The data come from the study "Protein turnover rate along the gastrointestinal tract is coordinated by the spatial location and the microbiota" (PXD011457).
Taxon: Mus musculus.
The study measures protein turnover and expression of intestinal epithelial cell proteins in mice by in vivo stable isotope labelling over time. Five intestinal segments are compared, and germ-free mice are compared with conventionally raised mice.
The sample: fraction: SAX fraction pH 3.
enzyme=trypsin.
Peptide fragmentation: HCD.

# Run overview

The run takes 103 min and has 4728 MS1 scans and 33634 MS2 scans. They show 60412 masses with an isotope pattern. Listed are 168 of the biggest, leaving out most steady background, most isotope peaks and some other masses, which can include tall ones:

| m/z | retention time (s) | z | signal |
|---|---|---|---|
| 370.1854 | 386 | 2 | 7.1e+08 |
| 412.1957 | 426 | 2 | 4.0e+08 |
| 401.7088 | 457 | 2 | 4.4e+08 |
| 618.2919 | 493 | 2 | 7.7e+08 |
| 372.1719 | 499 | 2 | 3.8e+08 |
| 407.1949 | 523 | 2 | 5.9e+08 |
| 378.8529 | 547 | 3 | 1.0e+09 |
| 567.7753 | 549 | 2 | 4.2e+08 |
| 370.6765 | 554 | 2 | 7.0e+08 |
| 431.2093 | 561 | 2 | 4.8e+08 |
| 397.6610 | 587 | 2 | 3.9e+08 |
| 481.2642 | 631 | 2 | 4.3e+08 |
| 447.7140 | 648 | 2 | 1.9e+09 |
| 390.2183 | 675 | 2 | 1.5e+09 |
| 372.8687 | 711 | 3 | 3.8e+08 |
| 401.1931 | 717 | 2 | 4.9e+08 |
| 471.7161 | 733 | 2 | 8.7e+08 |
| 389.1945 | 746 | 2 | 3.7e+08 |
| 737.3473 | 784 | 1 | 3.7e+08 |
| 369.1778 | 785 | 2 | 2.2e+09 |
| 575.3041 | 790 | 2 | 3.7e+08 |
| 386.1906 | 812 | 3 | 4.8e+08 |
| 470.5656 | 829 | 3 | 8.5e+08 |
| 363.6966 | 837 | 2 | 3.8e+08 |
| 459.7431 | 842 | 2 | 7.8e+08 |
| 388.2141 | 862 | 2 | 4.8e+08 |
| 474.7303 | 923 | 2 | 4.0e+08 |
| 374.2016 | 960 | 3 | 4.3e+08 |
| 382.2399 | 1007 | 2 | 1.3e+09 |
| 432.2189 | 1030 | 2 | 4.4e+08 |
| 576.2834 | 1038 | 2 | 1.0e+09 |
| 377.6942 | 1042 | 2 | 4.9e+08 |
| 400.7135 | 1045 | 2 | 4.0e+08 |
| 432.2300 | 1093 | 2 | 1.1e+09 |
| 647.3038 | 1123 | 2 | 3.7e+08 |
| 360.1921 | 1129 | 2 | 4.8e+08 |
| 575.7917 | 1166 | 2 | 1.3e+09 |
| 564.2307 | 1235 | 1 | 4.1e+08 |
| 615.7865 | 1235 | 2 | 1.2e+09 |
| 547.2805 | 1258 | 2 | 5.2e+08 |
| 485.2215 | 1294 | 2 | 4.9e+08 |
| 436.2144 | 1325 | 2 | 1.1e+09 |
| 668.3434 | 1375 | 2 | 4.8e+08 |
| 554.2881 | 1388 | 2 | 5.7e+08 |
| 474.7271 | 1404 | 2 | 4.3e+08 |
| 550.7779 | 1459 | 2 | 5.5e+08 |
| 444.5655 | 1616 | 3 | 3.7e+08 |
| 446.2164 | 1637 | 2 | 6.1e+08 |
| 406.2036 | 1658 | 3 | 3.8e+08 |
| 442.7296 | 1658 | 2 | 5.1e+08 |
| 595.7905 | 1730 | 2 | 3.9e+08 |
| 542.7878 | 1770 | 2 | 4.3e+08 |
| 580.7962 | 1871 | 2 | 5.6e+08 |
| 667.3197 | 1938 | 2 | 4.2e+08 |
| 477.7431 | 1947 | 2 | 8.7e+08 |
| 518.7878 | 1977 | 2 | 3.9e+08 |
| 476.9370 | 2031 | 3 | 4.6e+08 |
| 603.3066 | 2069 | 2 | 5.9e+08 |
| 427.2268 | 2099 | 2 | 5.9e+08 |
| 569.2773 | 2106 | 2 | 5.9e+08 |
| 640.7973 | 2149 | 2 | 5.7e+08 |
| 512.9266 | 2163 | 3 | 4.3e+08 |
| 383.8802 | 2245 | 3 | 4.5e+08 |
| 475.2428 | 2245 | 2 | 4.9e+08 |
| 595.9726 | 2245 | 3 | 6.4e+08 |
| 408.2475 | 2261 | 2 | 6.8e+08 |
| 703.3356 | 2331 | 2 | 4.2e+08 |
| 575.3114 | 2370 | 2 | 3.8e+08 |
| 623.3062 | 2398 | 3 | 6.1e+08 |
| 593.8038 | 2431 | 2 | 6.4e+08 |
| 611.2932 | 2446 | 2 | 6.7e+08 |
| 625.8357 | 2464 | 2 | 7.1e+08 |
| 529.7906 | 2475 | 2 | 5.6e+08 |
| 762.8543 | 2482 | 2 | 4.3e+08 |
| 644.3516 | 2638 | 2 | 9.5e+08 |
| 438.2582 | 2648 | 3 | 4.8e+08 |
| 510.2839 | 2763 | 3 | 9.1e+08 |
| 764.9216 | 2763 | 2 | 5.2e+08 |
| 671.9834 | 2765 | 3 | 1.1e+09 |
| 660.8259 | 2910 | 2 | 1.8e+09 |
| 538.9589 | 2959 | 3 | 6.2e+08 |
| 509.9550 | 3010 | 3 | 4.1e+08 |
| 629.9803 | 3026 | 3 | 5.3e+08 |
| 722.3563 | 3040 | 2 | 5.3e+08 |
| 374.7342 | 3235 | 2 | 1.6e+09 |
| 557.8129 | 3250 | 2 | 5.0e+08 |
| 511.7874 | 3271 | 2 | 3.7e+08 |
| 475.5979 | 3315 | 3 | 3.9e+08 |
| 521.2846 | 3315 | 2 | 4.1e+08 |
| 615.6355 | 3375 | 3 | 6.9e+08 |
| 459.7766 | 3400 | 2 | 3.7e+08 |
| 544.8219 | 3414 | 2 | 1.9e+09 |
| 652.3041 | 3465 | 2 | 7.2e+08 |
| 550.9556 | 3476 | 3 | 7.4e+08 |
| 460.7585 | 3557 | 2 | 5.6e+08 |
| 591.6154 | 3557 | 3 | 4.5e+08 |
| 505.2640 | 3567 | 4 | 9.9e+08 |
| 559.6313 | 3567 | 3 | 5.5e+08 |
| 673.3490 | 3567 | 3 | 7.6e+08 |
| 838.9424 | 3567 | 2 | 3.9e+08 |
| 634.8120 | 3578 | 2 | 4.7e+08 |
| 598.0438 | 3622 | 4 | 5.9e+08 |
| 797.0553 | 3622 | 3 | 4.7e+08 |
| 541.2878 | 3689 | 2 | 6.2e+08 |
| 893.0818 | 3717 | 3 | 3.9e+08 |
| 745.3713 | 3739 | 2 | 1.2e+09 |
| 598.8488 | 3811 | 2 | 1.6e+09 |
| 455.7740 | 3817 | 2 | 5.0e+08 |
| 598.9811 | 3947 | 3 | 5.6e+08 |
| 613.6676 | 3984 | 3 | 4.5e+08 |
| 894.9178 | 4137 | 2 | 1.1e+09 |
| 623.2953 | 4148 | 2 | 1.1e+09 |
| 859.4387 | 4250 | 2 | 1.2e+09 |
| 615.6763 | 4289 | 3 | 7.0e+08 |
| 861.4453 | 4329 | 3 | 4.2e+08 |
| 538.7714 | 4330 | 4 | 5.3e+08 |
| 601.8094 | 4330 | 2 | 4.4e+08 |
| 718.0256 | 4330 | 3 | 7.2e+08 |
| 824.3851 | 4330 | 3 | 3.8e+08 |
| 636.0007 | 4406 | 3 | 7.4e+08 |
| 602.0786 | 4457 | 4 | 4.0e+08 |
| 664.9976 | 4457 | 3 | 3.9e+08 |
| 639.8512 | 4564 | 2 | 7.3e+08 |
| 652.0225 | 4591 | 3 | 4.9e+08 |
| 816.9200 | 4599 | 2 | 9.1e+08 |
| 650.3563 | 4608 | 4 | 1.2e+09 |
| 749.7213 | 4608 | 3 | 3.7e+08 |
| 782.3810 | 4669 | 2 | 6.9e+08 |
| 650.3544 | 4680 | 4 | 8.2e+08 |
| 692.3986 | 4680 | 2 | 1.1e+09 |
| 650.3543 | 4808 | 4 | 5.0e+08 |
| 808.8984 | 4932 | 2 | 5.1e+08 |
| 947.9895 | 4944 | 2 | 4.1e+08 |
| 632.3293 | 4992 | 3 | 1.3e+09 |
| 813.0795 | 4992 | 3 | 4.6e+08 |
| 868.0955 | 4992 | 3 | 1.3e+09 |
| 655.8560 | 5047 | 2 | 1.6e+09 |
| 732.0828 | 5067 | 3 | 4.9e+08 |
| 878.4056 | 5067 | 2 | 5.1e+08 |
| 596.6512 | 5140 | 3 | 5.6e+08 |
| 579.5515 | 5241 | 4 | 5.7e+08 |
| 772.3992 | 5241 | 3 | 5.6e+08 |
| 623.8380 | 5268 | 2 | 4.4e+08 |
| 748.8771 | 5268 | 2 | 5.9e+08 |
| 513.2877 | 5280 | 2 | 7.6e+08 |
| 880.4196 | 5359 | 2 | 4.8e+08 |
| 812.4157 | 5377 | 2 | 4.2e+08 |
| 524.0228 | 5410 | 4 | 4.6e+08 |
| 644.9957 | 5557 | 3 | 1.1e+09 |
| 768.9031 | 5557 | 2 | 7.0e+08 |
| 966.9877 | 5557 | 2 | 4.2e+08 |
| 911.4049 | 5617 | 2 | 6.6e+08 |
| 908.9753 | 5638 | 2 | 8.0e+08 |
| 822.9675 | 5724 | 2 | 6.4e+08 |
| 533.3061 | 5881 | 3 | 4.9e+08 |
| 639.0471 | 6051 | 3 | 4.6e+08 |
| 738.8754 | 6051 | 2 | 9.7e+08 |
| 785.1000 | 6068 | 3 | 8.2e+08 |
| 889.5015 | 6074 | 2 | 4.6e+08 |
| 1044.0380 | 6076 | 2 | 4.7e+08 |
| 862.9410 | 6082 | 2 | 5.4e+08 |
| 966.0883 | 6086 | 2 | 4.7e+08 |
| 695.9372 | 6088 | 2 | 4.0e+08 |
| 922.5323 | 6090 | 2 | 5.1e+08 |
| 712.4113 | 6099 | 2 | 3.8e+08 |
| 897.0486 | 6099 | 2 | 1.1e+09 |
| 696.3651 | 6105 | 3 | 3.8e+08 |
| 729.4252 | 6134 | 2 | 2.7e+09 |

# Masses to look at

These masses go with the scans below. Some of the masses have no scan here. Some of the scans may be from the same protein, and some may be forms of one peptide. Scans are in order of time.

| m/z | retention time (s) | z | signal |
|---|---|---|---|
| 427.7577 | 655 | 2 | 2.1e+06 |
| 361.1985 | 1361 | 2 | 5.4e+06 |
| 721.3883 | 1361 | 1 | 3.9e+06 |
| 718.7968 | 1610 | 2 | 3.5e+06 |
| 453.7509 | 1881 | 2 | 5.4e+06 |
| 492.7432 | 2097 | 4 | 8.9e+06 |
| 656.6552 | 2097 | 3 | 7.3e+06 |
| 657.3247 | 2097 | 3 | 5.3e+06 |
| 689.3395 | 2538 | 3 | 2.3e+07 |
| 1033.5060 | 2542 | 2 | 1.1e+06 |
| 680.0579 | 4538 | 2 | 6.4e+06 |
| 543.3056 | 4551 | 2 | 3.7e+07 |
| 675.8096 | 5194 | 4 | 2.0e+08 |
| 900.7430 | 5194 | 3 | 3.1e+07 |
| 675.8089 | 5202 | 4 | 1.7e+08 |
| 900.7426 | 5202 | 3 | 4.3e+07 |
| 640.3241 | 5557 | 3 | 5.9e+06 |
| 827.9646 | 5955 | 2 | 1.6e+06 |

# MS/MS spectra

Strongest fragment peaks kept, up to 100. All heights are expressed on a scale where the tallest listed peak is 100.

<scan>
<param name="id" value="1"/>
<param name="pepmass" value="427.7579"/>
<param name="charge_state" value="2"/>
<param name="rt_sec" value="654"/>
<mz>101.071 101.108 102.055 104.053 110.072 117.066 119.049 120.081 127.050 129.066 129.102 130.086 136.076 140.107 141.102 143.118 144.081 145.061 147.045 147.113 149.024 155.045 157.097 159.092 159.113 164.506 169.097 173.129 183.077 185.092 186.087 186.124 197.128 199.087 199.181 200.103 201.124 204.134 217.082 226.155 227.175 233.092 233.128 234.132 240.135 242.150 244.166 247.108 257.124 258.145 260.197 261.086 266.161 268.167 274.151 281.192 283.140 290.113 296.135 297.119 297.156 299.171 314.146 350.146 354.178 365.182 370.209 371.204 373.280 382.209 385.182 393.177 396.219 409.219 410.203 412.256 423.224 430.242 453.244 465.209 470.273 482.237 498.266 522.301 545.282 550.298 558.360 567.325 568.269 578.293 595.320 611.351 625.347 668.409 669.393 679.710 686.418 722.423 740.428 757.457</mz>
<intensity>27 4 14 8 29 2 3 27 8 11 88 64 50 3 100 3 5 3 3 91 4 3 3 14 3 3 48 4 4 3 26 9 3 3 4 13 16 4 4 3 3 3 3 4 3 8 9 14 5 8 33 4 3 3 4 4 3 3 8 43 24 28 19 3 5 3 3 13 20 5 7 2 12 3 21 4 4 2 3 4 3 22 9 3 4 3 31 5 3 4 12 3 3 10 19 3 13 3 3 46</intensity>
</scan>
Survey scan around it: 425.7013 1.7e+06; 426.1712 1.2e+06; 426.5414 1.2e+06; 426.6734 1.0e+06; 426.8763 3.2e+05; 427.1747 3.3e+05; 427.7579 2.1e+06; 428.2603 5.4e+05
Assigned peaks: 147.113 y(1) +K | 260.197 y(2) +L | 373.280 y(3) +L | 558.360 y(5) +GQ | 686.418 y(6) +Q | 757.457 y(7) +A | 169.097 b(2) +PA | 297.156 b(3) +Q | 354.178 b(4) +G | 482.237 b(5) +Q | 595.320 b(6) +L | 129.102 y(1)-H2O | 130.086 y(1)-NH3 | 669.393 y(6)-NH3 | 740.428 y(7)-NH3 | 465.209 b(5)-NH3 | 578.293 b(6)-NH3 | 141.102 a(2) | 567.325 a(6) | 186.087 internal QG | 199.181 internal LL-CO | 200.103 internal AQ | 227.175 internal LL | 242.150 internal QL | 257.124 internal AQG | 299.171 internal GQL | 314.146 internal QGQ | 385.182 internal AQGQ | 412.256 internal GQLL | 101.071 Q immonium | 101.108 K immonium
Top candidate: PAQGQLLK
Conf.: near certain
Competing matches: none in contention

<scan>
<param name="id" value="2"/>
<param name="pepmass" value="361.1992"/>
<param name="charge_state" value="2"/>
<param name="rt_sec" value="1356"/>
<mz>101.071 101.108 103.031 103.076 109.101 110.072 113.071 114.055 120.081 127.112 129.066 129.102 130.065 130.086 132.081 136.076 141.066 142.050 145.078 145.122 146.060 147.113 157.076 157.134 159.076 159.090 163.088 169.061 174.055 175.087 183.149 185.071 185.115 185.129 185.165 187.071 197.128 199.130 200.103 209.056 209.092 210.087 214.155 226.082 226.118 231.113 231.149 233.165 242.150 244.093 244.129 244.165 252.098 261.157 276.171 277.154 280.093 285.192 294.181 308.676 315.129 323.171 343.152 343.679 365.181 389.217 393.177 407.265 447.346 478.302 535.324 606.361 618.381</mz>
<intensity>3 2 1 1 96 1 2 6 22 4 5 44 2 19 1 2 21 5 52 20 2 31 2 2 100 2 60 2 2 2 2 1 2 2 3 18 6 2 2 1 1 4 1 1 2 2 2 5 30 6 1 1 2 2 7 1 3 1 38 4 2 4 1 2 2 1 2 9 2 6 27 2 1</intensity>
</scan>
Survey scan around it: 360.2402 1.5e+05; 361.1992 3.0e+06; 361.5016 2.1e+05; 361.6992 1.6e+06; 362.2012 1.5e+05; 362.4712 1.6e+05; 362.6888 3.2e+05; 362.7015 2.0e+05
Assigned peaks: 147.113 y(1) +K | 294.181 y(2) +F | 407.265 y(3) +L | 478.302 y(4) +A | 535.324 y(5) +G | 606.361 y(6) +A | 187.071 b(2) +DA | 244.093 b(3) +G | 315.129 b(4) +A | 129.102 y(1)-H2O | 130.086 y(1)-NH3 | 276.171 y(2)-H2O | 277.154 y(2)-NH3 | 169.061 b(2)-H2O | 226.082 b(3)-H2O | 159.076 a(2) | 200.103 internal AGA | 242.150 internal GAL | 389.217 internal GALF | 101.108 K immonium | 120.081 F immonium
Top candidate: DAGALFK
Conf.: near certain
Competing matches: none in contention

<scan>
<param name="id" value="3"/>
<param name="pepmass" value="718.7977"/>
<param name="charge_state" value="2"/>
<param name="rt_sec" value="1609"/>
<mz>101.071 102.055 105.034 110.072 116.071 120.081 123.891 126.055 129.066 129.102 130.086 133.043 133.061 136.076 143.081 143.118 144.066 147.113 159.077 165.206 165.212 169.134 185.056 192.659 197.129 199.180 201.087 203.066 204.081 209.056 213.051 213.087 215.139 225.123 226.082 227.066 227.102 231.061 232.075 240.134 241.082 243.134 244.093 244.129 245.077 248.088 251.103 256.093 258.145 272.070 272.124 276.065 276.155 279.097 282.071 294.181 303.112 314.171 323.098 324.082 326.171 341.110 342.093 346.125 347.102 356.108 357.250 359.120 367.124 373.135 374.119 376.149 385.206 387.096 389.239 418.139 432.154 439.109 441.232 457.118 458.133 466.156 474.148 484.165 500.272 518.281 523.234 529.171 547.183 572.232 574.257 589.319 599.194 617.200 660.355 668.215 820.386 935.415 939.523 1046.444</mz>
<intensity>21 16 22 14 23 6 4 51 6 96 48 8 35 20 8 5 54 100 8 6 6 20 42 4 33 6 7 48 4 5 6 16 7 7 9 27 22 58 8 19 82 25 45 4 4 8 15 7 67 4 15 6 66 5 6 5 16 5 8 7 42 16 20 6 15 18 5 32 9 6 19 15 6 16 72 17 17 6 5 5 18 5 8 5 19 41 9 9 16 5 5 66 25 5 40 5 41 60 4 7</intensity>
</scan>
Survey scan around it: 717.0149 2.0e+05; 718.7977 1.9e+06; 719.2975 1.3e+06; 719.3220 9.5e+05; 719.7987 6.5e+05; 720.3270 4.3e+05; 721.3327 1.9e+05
Assigned peaks: 147.113 y(1) +K | 276.155 y(2) +E | 389.239 y(3) +L | 518.281 y(4) +E | 589.319 y(5) +A | 660.355 y(6) +A | 820.386 y(7) +C[Carbamidomethyl] | 935.415 y(8) +D | 144.066 b(1) +[Acetyl]-T | 374.119 b(3) +DD | 617.200 b(5) +QD | 129.102 y(1)-H2O | 130.086 y(1)-NH3 | 258.145 y(2)-H2O | 500.272 y(4)-H2O | 1046.444 y(9)-NH3 | 523.234 y(9)-H2O++ | 241.082 b(2)-H2O | 356.108 b(3)-H2O | 484.165 b(4)-H2O | 599.194 b(5)-H2O | 116.071 a(1) | 346.125 a(3) | 143.081 internal AA | 201.087 internal AE | 203.066 internal DD-CO | 204.081 internal C[Carbamidomethyl]A-CO | 215.139 internal EL-CO | 225.123 internal EL-H2O | 231.061 internal DD | 232.075 internal C[Carbamidomethyl]A | 243.134 internal EL | 244.093 internal DQ | 272.124 internal AAE | 276.065 internal DC[Carbamidomethyl] | 303.112 internal C[Carbamidomethyl]AA | 314.171 internal AEL | 347.102 internal DC[Carbamidomethyl]A | 359.120 internal DDQ | 385.206 internal AAEL | 418.139 internal DC[Carbamidomethyl]AA | 432.154 internal C[Carbamidomethyl]AAE | 474.148 internal DDQD | 101.071 Q immonium | 102.055 E immonium | 133.043 C(cam) immonium
Top candidate: [Acetyl]-TDDQDC[Carbamidomethyl]AAELEK
Conf.: near certain
Competing matches: none in contention

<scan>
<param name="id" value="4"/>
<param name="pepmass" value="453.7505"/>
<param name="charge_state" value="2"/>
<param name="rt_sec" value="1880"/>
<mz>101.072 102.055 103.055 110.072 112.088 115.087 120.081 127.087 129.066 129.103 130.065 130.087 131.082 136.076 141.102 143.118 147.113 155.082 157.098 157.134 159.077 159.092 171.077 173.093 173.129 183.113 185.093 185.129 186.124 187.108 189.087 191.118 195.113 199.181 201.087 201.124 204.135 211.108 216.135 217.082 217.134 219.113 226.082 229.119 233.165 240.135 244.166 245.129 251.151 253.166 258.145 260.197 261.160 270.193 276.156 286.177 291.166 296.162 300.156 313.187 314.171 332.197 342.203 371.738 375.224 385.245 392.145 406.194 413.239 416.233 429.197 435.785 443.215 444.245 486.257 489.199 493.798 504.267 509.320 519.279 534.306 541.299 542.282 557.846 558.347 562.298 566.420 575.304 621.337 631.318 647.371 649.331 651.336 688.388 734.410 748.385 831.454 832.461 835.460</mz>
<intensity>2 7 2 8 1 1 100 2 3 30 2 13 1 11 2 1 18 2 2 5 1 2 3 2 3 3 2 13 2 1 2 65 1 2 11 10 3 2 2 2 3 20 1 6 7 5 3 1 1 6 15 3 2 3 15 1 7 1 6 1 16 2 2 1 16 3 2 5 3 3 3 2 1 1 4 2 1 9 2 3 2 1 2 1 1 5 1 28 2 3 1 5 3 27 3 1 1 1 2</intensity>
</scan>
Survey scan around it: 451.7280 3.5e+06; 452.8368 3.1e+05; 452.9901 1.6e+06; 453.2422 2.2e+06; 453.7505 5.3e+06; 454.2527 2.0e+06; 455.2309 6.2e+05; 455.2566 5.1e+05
Assigned peaks: 147.113 y(1) +K | 276.156 y(2) +E | 375.224 y(3) +V | 504.267 y(4) +E | 575.304 y(5) +A | 688.388 y(6) +L | 835.460 y(7) +F | 219.113 b(2) +AF | 332.197 b(3) +L | 129.103 y(1)-H2O | 130.087 y(1)-NH3 | 258.145 y(2)-H2O | 486.257 y(4)-H2O | 191.118 a(2) | 157.134 internal LA-CO | 173.093 internal AE-CO | 185.129 internal LA | 201.087 internal AE | 201.124 internal EV-CO | 211.108 internal EV-H2O | 229.119 internal EV | 233.165 internal FL-CO | 261.160 internal FL | 296.162 internal LAE-H2O | 300.156 internal AEV | 314.171 internal LAE | 413.239 internal LAEV | 429.197 internal AEVE | 102.055 E immonium | 120.081 F immonium
Top candidate: AFLAEVEK
Conf.: near certain
Competing matches: none in contention

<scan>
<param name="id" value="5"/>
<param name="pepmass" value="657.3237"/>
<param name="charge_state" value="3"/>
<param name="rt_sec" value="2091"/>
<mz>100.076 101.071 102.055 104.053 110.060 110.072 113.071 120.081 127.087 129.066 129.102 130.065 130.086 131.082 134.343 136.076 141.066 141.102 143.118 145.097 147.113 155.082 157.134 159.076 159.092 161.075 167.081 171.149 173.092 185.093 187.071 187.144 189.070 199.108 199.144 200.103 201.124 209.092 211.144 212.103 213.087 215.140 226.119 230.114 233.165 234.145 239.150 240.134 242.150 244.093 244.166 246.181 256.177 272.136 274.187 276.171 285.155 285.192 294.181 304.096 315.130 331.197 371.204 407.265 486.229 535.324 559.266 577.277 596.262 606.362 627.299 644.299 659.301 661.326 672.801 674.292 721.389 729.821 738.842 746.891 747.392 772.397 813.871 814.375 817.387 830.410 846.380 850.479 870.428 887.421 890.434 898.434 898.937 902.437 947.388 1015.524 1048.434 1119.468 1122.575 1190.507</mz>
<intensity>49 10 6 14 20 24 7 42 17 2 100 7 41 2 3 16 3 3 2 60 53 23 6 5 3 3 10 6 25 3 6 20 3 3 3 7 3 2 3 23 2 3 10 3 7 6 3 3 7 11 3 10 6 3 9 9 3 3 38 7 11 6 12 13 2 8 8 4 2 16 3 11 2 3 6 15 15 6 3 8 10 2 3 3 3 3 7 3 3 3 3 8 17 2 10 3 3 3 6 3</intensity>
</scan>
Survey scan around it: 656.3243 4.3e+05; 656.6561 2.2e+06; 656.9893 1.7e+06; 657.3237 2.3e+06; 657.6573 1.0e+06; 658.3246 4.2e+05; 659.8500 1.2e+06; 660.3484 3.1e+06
Assigned peaks: 147.113 y(1) +K | 294.181 y(2) +F | 407.265 y(3) +L | 535.324 y(5) +GA | 606.362 y(6) +A | 721.389 y(7) +D | 1122.575 y(11) | 746.891 y(14)++ +VRN[Deamidated] | 898.434 y(17)++ +GMD | 173.092 b(2) +AT | 230.114 b(3) +G | 846.380 b(8) | 1119.468 b(11) +GTD | 129.102 y(1)-H2O | 130.086 y(1)-NH3 | 276.171 y(2)-H2O | 155.082 b(2)-H2O | 212.103 b(3)-H2O | 672.801 b(13)-H2O++ | 145.097 a(2) | 200.103 internal AGA | 242.150 internal GAL | 244.093 internal DAG | 304.096 internal GMD | 315.130 internal DAGA | 371.204 internal DVR | 486.229 internal DVRN[Deamidated] | 104.053 M immonium | 120.081 F immonium | 747.392 y(14)++ 13C | 898.937 y(17)++ 13C
Top candidate: ATGMDVRN[Deamidated]GTDKDAGALFK picked at isotope +2
Conf.: very likely
Competing matches: none in contention

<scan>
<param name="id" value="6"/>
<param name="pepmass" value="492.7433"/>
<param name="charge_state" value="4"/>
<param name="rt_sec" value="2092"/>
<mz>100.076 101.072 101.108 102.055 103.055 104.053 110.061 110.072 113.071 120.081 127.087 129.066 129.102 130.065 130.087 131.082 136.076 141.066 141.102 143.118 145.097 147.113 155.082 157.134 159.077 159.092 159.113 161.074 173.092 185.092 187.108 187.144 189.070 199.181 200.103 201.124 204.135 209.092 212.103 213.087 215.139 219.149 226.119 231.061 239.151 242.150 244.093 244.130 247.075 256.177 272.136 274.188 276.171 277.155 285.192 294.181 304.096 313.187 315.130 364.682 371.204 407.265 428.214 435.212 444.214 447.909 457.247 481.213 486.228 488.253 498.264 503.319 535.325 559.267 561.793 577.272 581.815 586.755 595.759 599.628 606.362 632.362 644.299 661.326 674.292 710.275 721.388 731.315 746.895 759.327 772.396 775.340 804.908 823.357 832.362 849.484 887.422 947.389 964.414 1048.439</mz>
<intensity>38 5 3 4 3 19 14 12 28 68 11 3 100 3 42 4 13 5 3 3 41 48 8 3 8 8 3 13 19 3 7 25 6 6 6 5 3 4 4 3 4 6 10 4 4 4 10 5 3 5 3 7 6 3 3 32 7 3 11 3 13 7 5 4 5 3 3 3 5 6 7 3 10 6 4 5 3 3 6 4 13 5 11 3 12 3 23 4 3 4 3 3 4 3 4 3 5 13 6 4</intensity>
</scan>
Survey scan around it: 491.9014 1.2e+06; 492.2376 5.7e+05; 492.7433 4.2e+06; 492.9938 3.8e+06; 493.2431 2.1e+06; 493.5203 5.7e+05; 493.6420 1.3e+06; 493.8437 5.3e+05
Relative to scan 2, this peptide measures about 1246.56 Da heavier. Recurring here: that scan's y(1), y(2), y(3), y(5) and y(6).
Assigned peaks: 147.113 y(1) +K | 294.181 y(2) +F | 407.265 y(3) +L | 204.135 y(3)++ | 535.325 y(5) +GA | 606.362 y(6) +A | 721.388 y(7) +D | 849.484 y(8) +K | 561.793 y(11)++ +GTD | 746.895 y(14)++ +VRN[Deamidated] | 498.264 y(14)+++ | 173.092 b(2) +AT | 129.102 y(1)-H2O | 130.087 y(1)-NH3 | 276.171 y(2)-H2O | 277.155 y(2)-NH3 | 155.082 b(2)-H2O | 212.103 b(3)-H2O | 145.097 a(2) | 200.103 internal AGA | 242.150 internal GAL | 244.093 internal DAG | 304.096 internal GMD | 313.187 internal AGAL | 315.130 internal DAGA | 371.204 internal DVR | 486.228 internal DVRN[Deamidated] | 101.108 K immonium | 104.053 M immonium | 120.081 F immonium
Top candidate: ATGMDVRN[Deamidated]GTDKDAGALFK
Conf.: very likely
Competing matches: none in contention

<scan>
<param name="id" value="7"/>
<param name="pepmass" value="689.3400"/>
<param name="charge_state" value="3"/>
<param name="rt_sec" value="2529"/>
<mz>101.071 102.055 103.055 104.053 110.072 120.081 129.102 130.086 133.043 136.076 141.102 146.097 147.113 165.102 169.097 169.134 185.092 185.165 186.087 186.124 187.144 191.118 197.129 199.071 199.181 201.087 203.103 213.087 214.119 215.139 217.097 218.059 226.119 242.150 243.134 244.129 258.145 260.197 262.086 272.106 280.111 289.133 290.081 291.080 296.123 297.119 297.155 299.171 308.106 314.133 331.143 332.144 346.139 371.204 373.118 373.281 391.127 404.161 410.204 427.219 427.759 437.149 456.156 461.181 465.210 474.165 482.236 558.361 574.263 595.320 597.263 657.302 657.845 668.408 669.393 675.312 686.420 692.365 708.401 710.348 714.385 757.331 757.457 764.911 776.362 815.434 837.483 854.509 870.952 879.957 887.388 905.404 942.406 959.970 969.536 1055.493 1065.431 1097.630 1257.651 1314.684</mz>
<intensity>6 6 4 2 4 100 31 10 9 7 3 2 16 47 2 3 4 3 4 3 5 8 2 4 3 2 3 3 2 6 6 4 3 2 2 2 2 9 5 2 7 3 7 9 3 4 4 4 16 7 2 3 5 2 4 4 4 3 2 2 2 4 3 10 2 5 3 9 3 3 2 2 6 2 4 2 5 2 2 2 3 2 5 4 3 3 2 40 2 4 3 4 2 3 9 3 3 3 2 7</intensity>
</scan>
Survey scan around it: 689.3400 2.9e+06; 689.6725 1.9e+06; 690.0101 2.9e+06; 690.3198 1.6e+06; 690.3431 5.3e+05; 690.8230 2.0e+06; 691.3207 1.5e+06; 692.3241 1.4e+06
Against scan 1, this peptide measures about 1211.50 Da heavier. Shared peaks include scan 1's y(1), y(2), y(3), y(5), y(6) and y(7).
Assigned peaks: 147.113 y(1) +K | 260.197 y(2) +L | 373.281 y(3) +L | 187.144 y(3)++ | 558.361 y(5) +GQ | 686.420 y(6) +Q | 757.457 y(7) +A | 854.509 y(8) +P | 427.759 y(8)++ | 969.536 y(9) +D | 1097.630 y(10) +K | 1257.651 y(11) +C[Carbamidomethyl] | 1314.684 y(12) +G | 657.845 y(12)++ | 714.385 y(13)++ +I | 764.911 y(14)++ +T | 815.434 y(15)++ +T | 879.957 y(16)++ +E | 959.970 y(17)++ +C[Carbamidomethyl] | 308.106 b(2) +FC[Carbamidomethyl] | 437.149 b(3) +E | 129.102 y(1)-H2O | 130.086 y(1)-NH3 | 669.393 y(6)-NH3 | 837.483 y(8)-NH3 | 870.952 y(16)-H2O++ | 280.111 a(2) | 141.102 internal PA-CO | 169.097 internal PA | 185.092 internal DP-CO | 186.087 internal QG | 197.129 internal TI-H2O | 203.103 internal TT | 213.087 internal DP | 215.139 internal TI | 218.059 internal GC[Carbamidomethyl] | 242.150 internal QL | 244.129 internal KD | 262.086 internal C[Carbamidomethyl]E-CO | 289.133 internal C[Carbamidomethyl]K | 290.081 internal C[Carbamidomethyl]E | 297.155 internal PAQ | 299.171 internal GQL | 314.133 internal ETT-H2O | 331.143 internal IGC[Carbamidomethyl] | 332.144 internal ETT | 373.118 internal C[Carbamidomethyl]ET-H2O | 391.127 internal C[Carbamidomethyl]ET | 404.161 internal C[Carbamidomethyl]KD | 461.181 internal GC[Carbamidomethyl]KD | 482.236 internal PAQGQ | 595.320 internal PAQGQL | 101.071 Q immonium | 102.055 E immonium | 120.081 F immonium | 133.043 C(cam) immonium
Top candidate: FC[Carbamidomethyl]ETTIGC[Carbamidomethyl]KDPAQGQLLK
Conf.: near certain
Competing matches: none in contention

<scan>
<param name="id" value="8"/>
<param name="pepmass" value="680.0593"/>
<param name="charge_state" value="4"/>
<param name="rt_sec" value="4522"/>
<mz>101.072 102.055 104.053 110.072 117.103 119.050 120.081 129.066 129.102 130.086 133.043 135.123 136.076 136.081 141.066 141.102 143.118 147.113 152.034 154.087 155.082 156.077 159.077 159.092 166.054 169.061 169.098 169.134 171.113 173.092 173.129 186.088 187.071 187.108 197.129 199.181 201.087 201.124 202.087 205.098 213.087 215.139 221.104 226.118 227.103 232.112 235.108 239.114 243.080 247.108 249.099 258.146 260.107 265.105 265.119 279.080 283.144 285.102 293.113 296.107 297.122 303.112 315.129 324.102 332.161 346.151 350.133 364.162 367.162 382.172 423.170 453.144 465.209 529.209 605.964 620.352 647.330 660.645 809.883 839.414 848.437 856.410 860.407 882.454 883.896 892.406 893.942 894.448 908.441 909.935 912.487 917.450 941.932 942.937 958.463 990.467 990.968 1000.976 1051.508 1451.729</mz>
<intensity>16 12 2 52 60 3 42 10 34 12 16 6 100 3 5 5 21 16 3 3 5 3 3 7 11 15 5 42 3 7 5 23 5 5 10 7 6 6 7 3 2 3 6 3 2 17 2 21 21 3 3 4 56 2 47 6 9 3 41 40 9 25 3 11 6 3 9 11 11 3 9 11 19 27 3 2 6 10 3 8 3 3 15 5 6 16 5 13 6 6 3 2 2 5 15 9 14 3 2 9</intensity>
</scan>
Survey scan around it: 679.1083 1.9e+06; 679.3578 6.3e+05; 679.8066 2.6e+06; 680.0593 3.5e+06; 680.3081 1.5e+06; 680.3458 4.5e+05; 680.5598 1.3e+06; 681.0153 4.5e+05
Assigned peaks: 166.054 y(1) +M[Oxidation] | 303.112 y(2) +H | 529.209 y(4) +PE | 265.105 y(4)++ | 892.406 y(14)++ | 941.932 y(15)++ +V | 990.467 y(16)++ +P | 660.645 y(16)+++ | 260.107 b(2) +VC[Carbamidomethyl] | 423.170 b(3) +Y | 239.114 y(2)-CH4SO | 285.102 y(2)-H2O | 465.209 y(4)-CH4SO | 860.407 y(14)-CH4SO++ | 883.896 y(14)-NH3++ | 909.935 y(15)-CH4SO++ | 958.463 y(16)-CH4SO++ | 232.112 a(2) | 297.122 internal EGQ-H2O | 315.129 internal EGQ | 346.151 internal HPE-H2O | 350.133 internal YEG | 364.162 internal HPE | 453.144 internal C[Carbamidomethyl]YE | 101.072 Q immonium | 102.055 E immonium | 104.053 M immonium | 110.072 H immonium | 120.081 F immonium | 133.043 C(cam) immonium | 136.076 Y immonium | 990.968 y(16)++ 13C
Top candidate: VC[Carbamidomethyl]YEGQPVGEFIRC[Carbamidomethyl]LQNHPEHM[Oxidation] picked at isotope +1
Conf.: very likely
Competing matches: none in contention

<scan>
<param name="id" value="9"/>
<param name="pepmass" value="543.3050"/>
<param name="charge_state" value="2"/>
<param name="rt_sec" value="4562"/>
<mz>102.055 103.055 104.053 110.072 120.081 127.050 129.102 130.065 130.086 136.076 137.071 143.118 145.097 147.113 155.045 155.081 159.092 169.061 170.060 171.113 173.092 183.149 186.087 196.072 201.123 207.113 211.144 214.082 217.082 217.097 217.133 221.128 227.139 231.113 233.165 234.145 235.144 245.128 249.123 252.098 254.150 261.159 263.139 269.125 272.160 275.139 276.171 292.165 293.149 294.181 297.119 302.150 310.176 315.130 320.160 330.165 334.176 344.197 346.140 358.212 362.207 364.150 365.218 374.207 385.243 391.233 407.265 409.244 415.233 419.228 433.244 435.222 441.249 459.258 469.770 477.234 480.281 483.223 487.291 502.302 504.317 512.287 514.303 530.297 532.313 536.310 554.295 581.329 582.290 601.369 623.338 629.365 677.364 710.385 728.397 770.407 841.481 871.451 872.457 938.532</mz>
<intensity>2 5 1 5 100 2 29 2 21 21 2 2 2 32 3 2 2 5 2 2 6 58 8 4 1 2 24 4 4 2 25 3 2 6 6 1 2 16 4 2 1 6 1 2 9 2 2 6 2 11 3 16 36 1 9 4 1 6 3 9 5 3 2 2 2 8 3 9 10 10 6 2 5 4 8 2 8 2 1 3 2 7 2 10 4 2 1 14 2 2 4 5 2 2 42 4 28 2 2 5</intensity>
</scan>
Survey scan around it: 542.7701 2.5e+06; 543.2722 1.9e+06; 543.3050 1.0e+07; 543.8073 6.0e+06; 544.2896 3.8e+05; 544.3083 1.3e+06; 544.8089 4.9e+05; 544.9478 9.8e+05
Assigned peaks: 147.113 y(1) +K | 310.176 y(2) +Y | 409.244 y(3) +V | 480.281 y(4) +A | 581.329 y(5) +T | 728.397 y(6) +F | 841.481 y(7) +L | 938.532 y(8) +P | 469.770 y(8)++ | 245.128 b(2) +FP | 358.212 b(3) +L | 677.364 b(6) +FTA | 129.102 y(1)-H2O | 130.086 y(1)-NH3 | 292.165 y(2)-H2O | 293.149 y(2)-NH3 | 391.233 y(3)-H2O | 710.385 y(6)-H2O | 217.133 a(2) | 143.118 internal AV-CO | 145.097 internal TA-CO | 155.081 internal TA-H2O | 171.113 internal AV | 173.092 internal TA | 183.149 internal PL-CO | 211.144 internal PL | 221.128 internal FT-CO | 231.113 internal FT-H2O | 233.165 internal LF-CO | 235.144 internal VY-CO | 249.123 internal FT | 254.150 internal TAV-H2O | 261.159 internal LF | 263.139 internal VY | 272.160 internal TAV | 302.150 internal FTA-H2O | 320.160 internal FTA | 334.176 internal AVY | 344.197 internal LFT-H2O | 362.207 internal LFT | 419.228 internal FTAV | 433.244 internal LFTA | 435.222 internal TAVY | 459.258 internal PLFT | 530.297 internal PLFTA | 629.365 internal PLFTAV | 120.081 F immonium | 136.076 Y immonium
Top candidate: FPLFTAVYK
Conf.: near certain
Competing matches: none in contention

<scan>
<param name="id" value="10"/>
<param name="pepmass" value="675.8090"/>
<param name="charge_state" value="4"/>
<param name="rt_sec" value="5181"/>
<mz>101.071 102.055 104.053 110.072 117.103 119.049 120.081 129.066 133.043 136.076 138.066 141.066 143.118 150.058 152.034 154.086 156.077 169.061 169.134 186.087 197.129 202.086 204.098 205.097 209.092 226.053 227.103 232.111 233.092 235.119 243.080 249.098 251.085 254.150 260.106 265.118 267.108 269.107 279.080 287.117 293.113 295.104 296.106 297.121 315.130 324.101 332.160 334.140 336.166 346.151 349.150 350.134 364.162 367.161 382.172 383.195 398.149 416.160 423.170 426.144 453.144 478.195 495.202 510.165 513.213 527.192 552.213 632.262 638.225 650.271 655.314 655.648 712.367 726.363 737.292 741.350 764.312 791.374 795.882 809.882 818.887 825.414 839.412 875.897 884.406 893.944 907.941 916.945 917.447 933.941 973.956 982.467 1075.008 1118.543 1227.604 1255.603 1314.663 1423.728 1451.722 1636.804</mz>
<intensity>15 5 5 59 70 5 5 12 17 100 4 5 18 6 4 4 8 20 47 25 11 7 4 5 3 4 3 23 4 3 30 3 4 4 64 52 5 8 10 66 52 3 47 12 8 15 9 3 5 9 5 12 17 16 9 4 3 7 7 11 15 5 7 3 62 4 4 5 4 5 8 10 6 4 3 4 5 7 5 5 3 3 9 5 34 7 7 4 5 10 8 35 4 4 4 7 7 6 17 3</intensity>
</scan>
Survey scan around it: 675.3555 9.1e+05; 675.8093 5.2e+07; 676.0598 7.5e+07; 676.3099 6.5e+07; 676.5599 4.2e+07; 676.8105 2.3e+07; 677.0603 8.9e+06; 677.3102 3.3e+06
Assigned peaks: 150.058 y(1) +M | 287.117 y(2) +H | 416.160 y(3) +E | 513.213 y(4) +P | 650.271 y(5) +H | 764.312 y(6) +N | 791.374 y(12)++ | 884.406 y(14)++ +GE | 933.941 y(15)++ +V | 982.467 y(16)++ +P | 655.314 y(16)+++ | 1075.008 y(18)++ +GQ | 260.106 b(2) +VC[Carbamidomethyl] | 423.170 b(3) +Y | 552.213 b(4) +E | 737.292 b(6) +GQ | 269.107 y(2)-H2O | 398.149 y(3)-H2O | 495.202 y(4)-H2O | 632.262 y(5)-H2O | 875.897 y(14)-NH3++ | 973.956 y(16)-NH3++ | 232.111 a(2) | 169.134 internal PV-CO | 186.087 internal GQ | 197.129 internal PV | 209.092 internal PE-H2O | 227.103 internal PE | 235.119 internal HP | 249.098 internal EH-H2O | 254.150 internal PVG | 265.118 internal YE-CO | 267.108 internal EH | 293.113 internal YE | 296.106 internal C[Carbamidomethyl]Y-CO | 297.121 internal EGQ-H2O | 315.130 internal EGQ | 324.101 internal C[Carbamidomethyl]Y | 334.140 internal GEF | 346.151 internal HPE-H2O | 350.134 internal YEG | 364.162 internal HPE | 383.195 internal PVGE | 453.144 internal C[Carbamidomethyl]YE | 478.195 internal YEGQ | 510.165 internal C[Carbamidomethyl]YEG | 101.071 Q immonium | 102.055 E immonium | 104.053 M immonium | 110.072 H immonium | 120.081 F immonium | 133.043 C(cam) immonium | 136.076 Y immonium | 655.648 y(16)+++ 13C
Top candidate: VC[Carbamidomethyl]YEGQPVGEFIRC[Carbamidomethyl]LQNHPEHM
Conf.: near certain
Competing matches: none in contention

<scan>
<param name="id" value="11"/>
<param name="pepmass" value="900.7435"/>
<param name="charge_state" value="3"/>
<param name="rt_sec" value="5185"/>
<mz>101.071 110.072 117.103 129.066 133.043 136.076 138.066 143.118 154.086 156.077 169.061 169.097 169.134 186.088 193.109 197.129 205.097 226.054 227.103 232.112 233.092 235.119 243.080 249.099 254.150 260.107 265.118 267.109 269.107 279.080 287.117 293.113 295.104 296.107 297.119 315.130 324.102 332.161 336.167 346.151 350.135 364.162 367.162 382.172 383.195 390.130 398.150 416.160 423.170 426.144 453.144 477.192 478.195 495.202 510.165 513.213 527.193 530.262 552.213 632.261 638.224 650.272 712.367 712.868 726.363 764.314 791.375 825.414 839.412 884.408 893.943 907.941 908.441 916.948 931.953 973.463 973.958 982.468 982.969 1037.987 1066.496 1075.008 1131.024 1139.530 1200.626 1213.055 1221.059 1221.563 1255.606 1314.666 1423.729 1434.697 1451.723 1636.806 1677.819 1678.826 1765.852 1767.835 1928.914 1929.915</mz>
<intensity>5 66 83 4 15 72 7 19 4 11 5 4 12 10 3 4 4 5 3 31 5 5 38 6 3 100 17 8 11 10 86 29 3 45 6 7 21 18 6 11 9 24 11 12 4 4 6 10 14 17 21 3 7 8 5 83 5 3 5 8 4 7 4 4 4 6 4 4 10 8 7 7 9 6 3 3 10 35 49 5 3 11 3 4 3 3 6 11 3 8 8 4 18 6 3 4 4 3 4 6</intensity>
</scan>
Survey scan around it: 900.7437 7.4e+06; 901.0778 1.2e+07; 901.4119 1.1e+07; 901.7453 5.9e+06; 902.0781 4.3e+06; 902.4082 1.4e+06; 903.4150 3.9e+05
Same neutral mass as scan 10, at another charge and at about the same time. The peaks in common include that scan's y(3), y(4), y(5), y(6), y(12)++, y(14)++, y(16)++ and y(18)++.
Assigned peaks: 287.117 y(2) +HM | 416.160 y(3) +E | 513.213 y(4) +P | 650.272 y(5) +H | 764.314 y(6) +N | 791.375 y(12)++ | 884.408 y(14)++ +GE | 982.468 y(16)++ +PV | 1075.008 y(18)++ +GQ | 1139.530 y(19)++ +E | 1221.059 y(20)++ +Y | 260.107 b(2) +VC[Carbamidomethyl] | 423.170 b(3) +Y | 552.213 b(4) +E | 269.107 y(2)-H2O | 398.150 y(3)-H2O | 495.202 y(4)-H2O | 632.261 y(5)-H2O | 973.463 y(16)-H2O++ | 973.958 y(16)-NH3++ | 1037.987 y(17)-NH3++ | 1066.496 y(18)-NH3++ | 1131.024 y(19)-NH3++ | 232.112 a(2) | 169.134 internal PV-CO | 186.088 internal GQ | 197.129 internal PV | 227.103 internal PE | 235.119 internal HP | 249.099 internal EH-H2O | 254.150 internal PVG | 265.118 internal YE-CO | 267.109 internal EH | 293.113 internal YE | 296.107 internal C[Carbamidomethyl]Y-CO | 297.119 internal EGQ-H2O | 315.130 internal EGQ | 324.102 internal C[Carbamidomethyl]Y | 346.151 internal HPE-H2O | 350.135 internal YEG | 364.162 internal HPE | 383.195 internal PVGE | 453.144 internal C[Carbamidomethyl]YE | 478.195 internal YEGQ | 510.165 internal C[Carbamidomethyl]YEG | 530.262 internal PVGEF | 101.071 Q immonium | 110.072 H immonium | 133.043 C(cam) immonium | 136.076 Y immonium | 982.969 y(16)++ 13C | 1221.563 y(20)++ 13C
Top candidate: VC[Carbamidomethyl]YEGQPVGEFIRC[Carbamidomethyl]LQNHPEHM
Conf.: near certain
Competing matches: none in contention

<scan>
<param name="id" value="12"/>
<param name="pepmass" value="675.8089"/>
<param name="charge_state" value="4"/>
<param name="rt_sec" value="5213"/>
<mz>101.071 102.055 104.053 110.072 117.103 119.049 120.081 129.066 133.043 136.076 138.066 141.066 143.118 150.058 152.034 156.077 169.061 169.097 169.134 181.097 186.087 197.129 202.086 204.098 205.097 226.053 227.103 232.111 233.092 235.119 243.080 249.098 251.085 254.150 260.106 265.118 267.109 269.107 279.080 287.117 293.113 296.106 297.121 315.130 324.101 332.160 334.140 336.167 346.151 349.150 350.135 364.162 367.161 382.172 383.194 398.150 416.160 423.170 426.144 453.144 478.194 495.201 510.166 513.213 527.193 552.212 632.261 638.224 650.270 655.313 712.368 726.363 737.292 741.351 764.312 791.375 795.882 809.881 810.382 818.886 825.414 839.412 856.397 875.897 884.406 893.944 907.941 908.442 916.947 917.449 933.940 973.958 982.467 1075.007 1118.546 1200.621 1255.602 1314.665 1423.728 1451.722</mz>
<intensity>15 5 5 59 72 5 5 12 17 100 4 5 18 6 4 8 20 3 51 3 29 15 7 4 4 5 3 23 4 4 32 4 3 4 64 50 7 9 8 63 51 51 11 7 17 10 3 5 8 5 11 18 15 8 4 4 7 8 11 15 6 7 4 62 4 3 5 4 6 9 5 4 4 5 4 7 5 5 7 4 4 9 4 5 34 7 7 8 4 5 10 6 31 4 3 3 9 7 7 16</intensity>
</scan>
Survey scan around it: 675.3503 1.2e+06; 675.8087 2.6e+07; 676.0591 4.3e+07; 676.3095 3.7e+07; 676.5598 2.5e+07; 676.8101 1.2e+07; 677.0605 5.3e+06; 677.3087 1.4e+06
Same precursor as scan 10. The peaks in common include scan 10's y(5), y(6), y(12)++, y(14)++, y(15)++, y(16)++, y(16)+++ and y(18)++.
Assigned peaks: 150.058 y(1) +M | 287.117 y(2) +H | 416.160 y(3) +E | 513.213 y(4) +P | 650.270 y(5) +H | 764.312 y(6) +N | 791.375 y(12)++ | 884.406 y(14)++ +GE | 933.940 y(15)++ +V | 982.467 y(16)++ +P | 655.313 y(16)+++ | 1075.007 y(18)++ +GQ | 260.106 b(2) +VC[Carbamidomethyl] | 423.170 b(3) +Y | 552.212 b(4) +E | 737.292 b(6) +GQ | 269.107 y(2)-H2O | 398.150 y(3)-H2O | 495.201 y(4)-H2O | 632.261 y(5)-H2O | 875.897 y(14)-NH3++ | 973.958 y(16)-NH3++ | 232.111 a(2) | 254.150 internal PVG | 297.121 internal EGQ-H2O | 315.130 internal EGQ | 334.140 internal GEF | 346.151 internal HPE-H2O | 350.135 internal YEG | 364.162 internal HPE | 383.194 internal PVGE | 453.144 internal C[Carbamidomethyl]YE | 478.194 internal YEGQ | 510.166 internal C[Carbamidomethyl]YEG | 101.071 Q immonium | 102.055 E immonium | 104.053 M immonium | 110.072 H immonium | 120.081 F immonium | 133.043 C(cam) immonium | 136.076 Y immonium
Top candidate: VC[Carbamidomethyl]YEGQPVGEFIRC[Carbamidomethyl]LQNHPEHM
Conf.: near certain
Competing matches: none in contention

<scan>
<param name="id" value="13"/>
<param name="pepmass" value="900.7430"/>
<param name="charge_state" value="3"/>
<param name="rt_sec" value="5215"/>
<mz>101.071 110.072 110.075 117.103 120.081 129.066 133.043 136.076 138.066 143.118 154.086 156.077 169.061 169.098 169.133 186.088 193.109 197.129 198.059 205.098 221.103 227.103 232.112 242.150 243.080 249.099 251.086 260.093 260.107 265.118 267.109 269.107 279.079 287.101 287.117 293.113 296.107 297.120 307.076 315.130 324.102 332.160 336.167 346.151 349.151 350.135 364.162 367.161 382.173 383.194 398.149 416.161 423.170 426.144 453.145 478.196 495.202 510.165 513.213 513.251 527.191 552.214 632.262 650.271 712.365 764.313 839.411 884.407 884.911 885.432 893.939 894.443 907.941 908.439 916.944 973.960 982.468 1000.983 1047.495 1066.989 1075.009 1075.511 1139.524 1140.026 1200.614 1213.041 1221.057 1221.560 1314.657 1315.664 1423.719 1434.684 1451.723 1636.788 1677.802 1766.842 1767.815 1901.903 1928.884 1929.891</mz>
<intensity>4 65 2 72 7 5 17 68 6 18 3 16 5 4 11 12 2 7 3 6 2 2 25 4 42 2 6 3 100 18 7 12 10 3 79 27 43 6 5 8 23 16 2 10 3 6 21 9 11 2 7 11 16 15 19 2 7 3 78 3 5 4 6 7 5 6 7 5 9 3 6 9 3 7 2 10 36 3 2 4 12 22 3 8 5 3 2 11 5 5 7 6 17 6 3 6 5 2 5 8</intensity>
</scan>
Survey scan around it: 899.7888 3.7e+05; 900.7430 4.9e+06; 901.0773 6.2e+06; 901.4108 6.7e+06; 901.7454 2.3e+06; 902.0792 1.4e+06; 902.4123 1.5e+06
Same neutral mass as scan 10, in a different charge state. Shared peaks include scan 10's y(2), y(3), y(4), y(5), y(6), y(14)++, y(16)++ and y(18)++.
Assigned peaks: 287.117 y(2) +HM | 416.161 y(3) +E | 513.213 y(4) +P | 650.271 y(5) +H | 764.313 y(6) +N | 1434.684 y(11) | 1767.815 y(14) +GEF | 884.407 y(14)++ | 982.468 y(16)++ +PV | 1075.009 y(18)++ +GQ | 1139.524 y(19)++ +E | 1221.057 y(20)++ +Y | 260.107 b(2) +VC[Carbamidomethyl] | 423.170 b(3) +Y | 552.214 b(4) +E | 269.107 y(2)-H2O | 398.149 y(3)-H2O | 495.202 y(4)-H2O | 632.262 y(5)-H2O | 973.960 y(16)-NH3++ | 232.112 a(2) | 169.133 internal PV-CO | 186.088 internal GQ | 197.129 internal PV | 227.103 internal PE | 242.150 internal LQ | 249.099 internal EH-H2O | 265.118 internal YE-CO | 267.109 internal EH | 293.113 internal YE | 296.107 internal C[Carbamidomethyl]Y-CO | 297.120 internal EGQ-H2O | 315.130 internal EGQ | 324.102 internal C[Carbamidomethyl]Y | 346.151 internal HPE-H2O | 350.135 internal YEG | 364.162 internal HPE | 383.194 internal PVGE | 453.145 internal C[Carbamidomethyl]YE | 478.196 internal YEGQ | 510.165 internal C[Carbamidomethyl]YEG | 101.071 Q immonium | 110.072 H immonium | 120.081 F immonium | 133.043 C(cam) immonium | 136.076 Y immonium | 884.911 y(14)++ 13C | 1075.511 y(18)++ 13C
Top candidate: VC[Carbamidomethyl]YEGQPVGEFIRC[Carbamidomethyl]LQNHPEHM
Conf.: near certain
Competing matches: none in contention

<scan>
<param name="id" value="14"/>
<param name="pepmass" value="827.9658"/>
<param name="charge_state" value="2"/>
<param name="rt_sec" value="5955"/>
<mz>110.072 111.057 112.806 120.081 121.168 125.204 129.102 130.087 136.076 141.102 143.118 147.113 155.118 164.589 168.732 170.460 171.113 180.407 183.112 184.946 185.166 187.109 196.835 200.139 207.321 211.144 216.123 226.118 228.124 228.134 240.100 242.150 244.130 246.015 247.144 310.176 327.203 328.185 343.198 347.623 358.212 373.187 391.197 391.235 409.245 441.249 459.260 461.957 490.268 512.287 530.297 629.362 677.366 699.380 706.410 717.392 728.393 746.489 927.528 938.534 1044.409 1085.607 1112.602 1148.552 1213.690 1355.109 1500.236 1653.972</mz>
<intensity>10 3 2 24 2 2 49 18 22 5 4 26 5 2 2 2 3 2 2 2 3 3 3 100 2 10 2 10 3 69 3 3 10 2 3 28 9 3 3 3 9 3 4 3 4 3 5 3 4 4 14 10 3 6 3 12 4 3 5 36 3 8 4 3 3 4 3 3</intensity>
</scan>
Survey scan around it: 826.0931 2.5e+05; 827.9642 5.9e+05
Against scan 9, the neutral mass is about 569.32 Da heavier. Recurring here: that scan's y(1), y(2), y(3), y(6) and y(8). Shifted by that mass: that scan's b(3) to 927.528 (b(8) here).
Assigned peaks: 147.113 y(1) +K | 310.176 y(2) +Y | 409.245 y(3) +V | 728.393 y(6) +FTA | 938.534 y(8) +PL | 1085.607 y(9) +F | 1213.690 y(10) +K | 228.134 b(2) +[Carbamidomethyl]-GL | 327.203 b(3) +V | 717.392 b(6) +DKF | 927.528 b(8) +PL | 129.102 y(1)-H2O | 130.087 y(1)-NH3 | 391.235 y(3)-H2O | 699.380 b(6)-H2O | 200.139 a(2) | 143.118 internal AV-CO | 171.113 internal AV | 211.144 internal PL | 244.130 internal DK | 328.185 internal LVD | 343.198 internal VDK | 358.212 internal FPL | 391.197 internal DKF | 459.260 internal PLFT | 490.268 internal VDKF | 530.297 internal PLFTA | 629.362 internal PLFTAV | 120.081 F immonium | 136.076 Y immonium
Top candidate: [Carbamidomethyl]-GLVDKFPLFTAVYK
Conf.: likely
Competing matches: none in contention

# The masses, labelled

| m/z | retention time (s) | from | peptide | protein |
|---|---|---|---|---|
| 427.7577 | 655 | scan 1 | PAQGQLLK | Gpd1 |
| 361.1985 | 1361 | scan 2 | DAGALFK | Casp7 |
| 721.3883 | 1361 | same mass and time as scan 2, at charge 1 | DAGALFK | Casp7 |
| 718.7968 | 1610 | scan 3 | [Acetyl]-TDDQDC[Carbamidomethyl]AAELEK | Casp7 |
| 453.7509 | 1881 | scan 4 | AFLAEVEK | Cyp2d26 |
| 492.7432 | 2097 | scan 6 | ATGMDVRN[Deamidated]GTDKDAGALFK | Casp7 |
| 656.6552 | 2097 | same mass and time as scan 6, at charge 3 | ATGMDVRN[Deamidated]GTDKDAGALFK | Casp7 |
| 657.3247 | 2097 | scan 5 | ATGMDVRN[Deamidated]GTDKDAGALFK picked at isotope +2 | Casp7 |
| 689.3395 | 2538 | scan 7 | FC[Carbamidomethyl]ETTIGC[Carbamidomethyl]KDPAQGQLLK | Gpd1 |
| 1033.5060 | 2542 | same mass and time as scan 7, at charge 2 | FC[Carbamidomethyl]ETTIGC[Carbamidomethyl]KDPAQGQLLK | Gpd1 |
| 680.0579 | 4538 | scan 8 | VC[Carbamidomethyl]YEGQPVGEFIRC[Carbamidomethyl]LQNHPEHM[Oxidation] picked at isotope +1 | Gpd1 |
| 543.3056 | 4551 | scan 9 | FPLFTAVYK | Gpd1 |
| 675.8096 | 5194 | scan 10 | VC[Carbamidomethyl]YEGQPVGEFIRC[Carbamidomethyl]LQNHPEHM | Gpd1 |
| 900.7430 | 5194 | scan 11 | VC[Carbamidomethyl]YEGQPVGEFIRC[Carbamidomethyl]LQNHPEHM | Gpd1 |
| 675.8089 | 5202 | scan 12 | VC[Carbamidomethyl]YEGQPVGEFIRC[Carbamidomethyl]LQNHPEHM | Gpd1 |
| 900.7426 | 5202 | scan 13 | VC[Carbamidomethyl]YEGQPVGEFIRC[Carbamidomethyl]LQNHPEHM | Gpd1 |
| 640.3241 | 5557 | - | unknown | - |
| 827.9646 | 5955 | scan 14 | [Carbamidomethyl]-GLVDKFPLFTAVYK (uncertain) | Gpd1, if the peptide is right |

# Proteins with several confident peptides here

- Scans 1, 7, 8, 9, 10, 11, 12 and 13: 4 peptides of Glycerol-3-phosphate dehydrogenase [NAD(+)], cytoplasmic (Gpd1, P13707). These scans cover residues 161-178 and 319-349 of its 349 residues. Scan 14 may belong here too.
- Scans 2, 3, 5 and 6: 3 peptides of Caspase-7 (Casp7, P97864). These scans cover residues 2-13 and 81-99 of its 303 residues.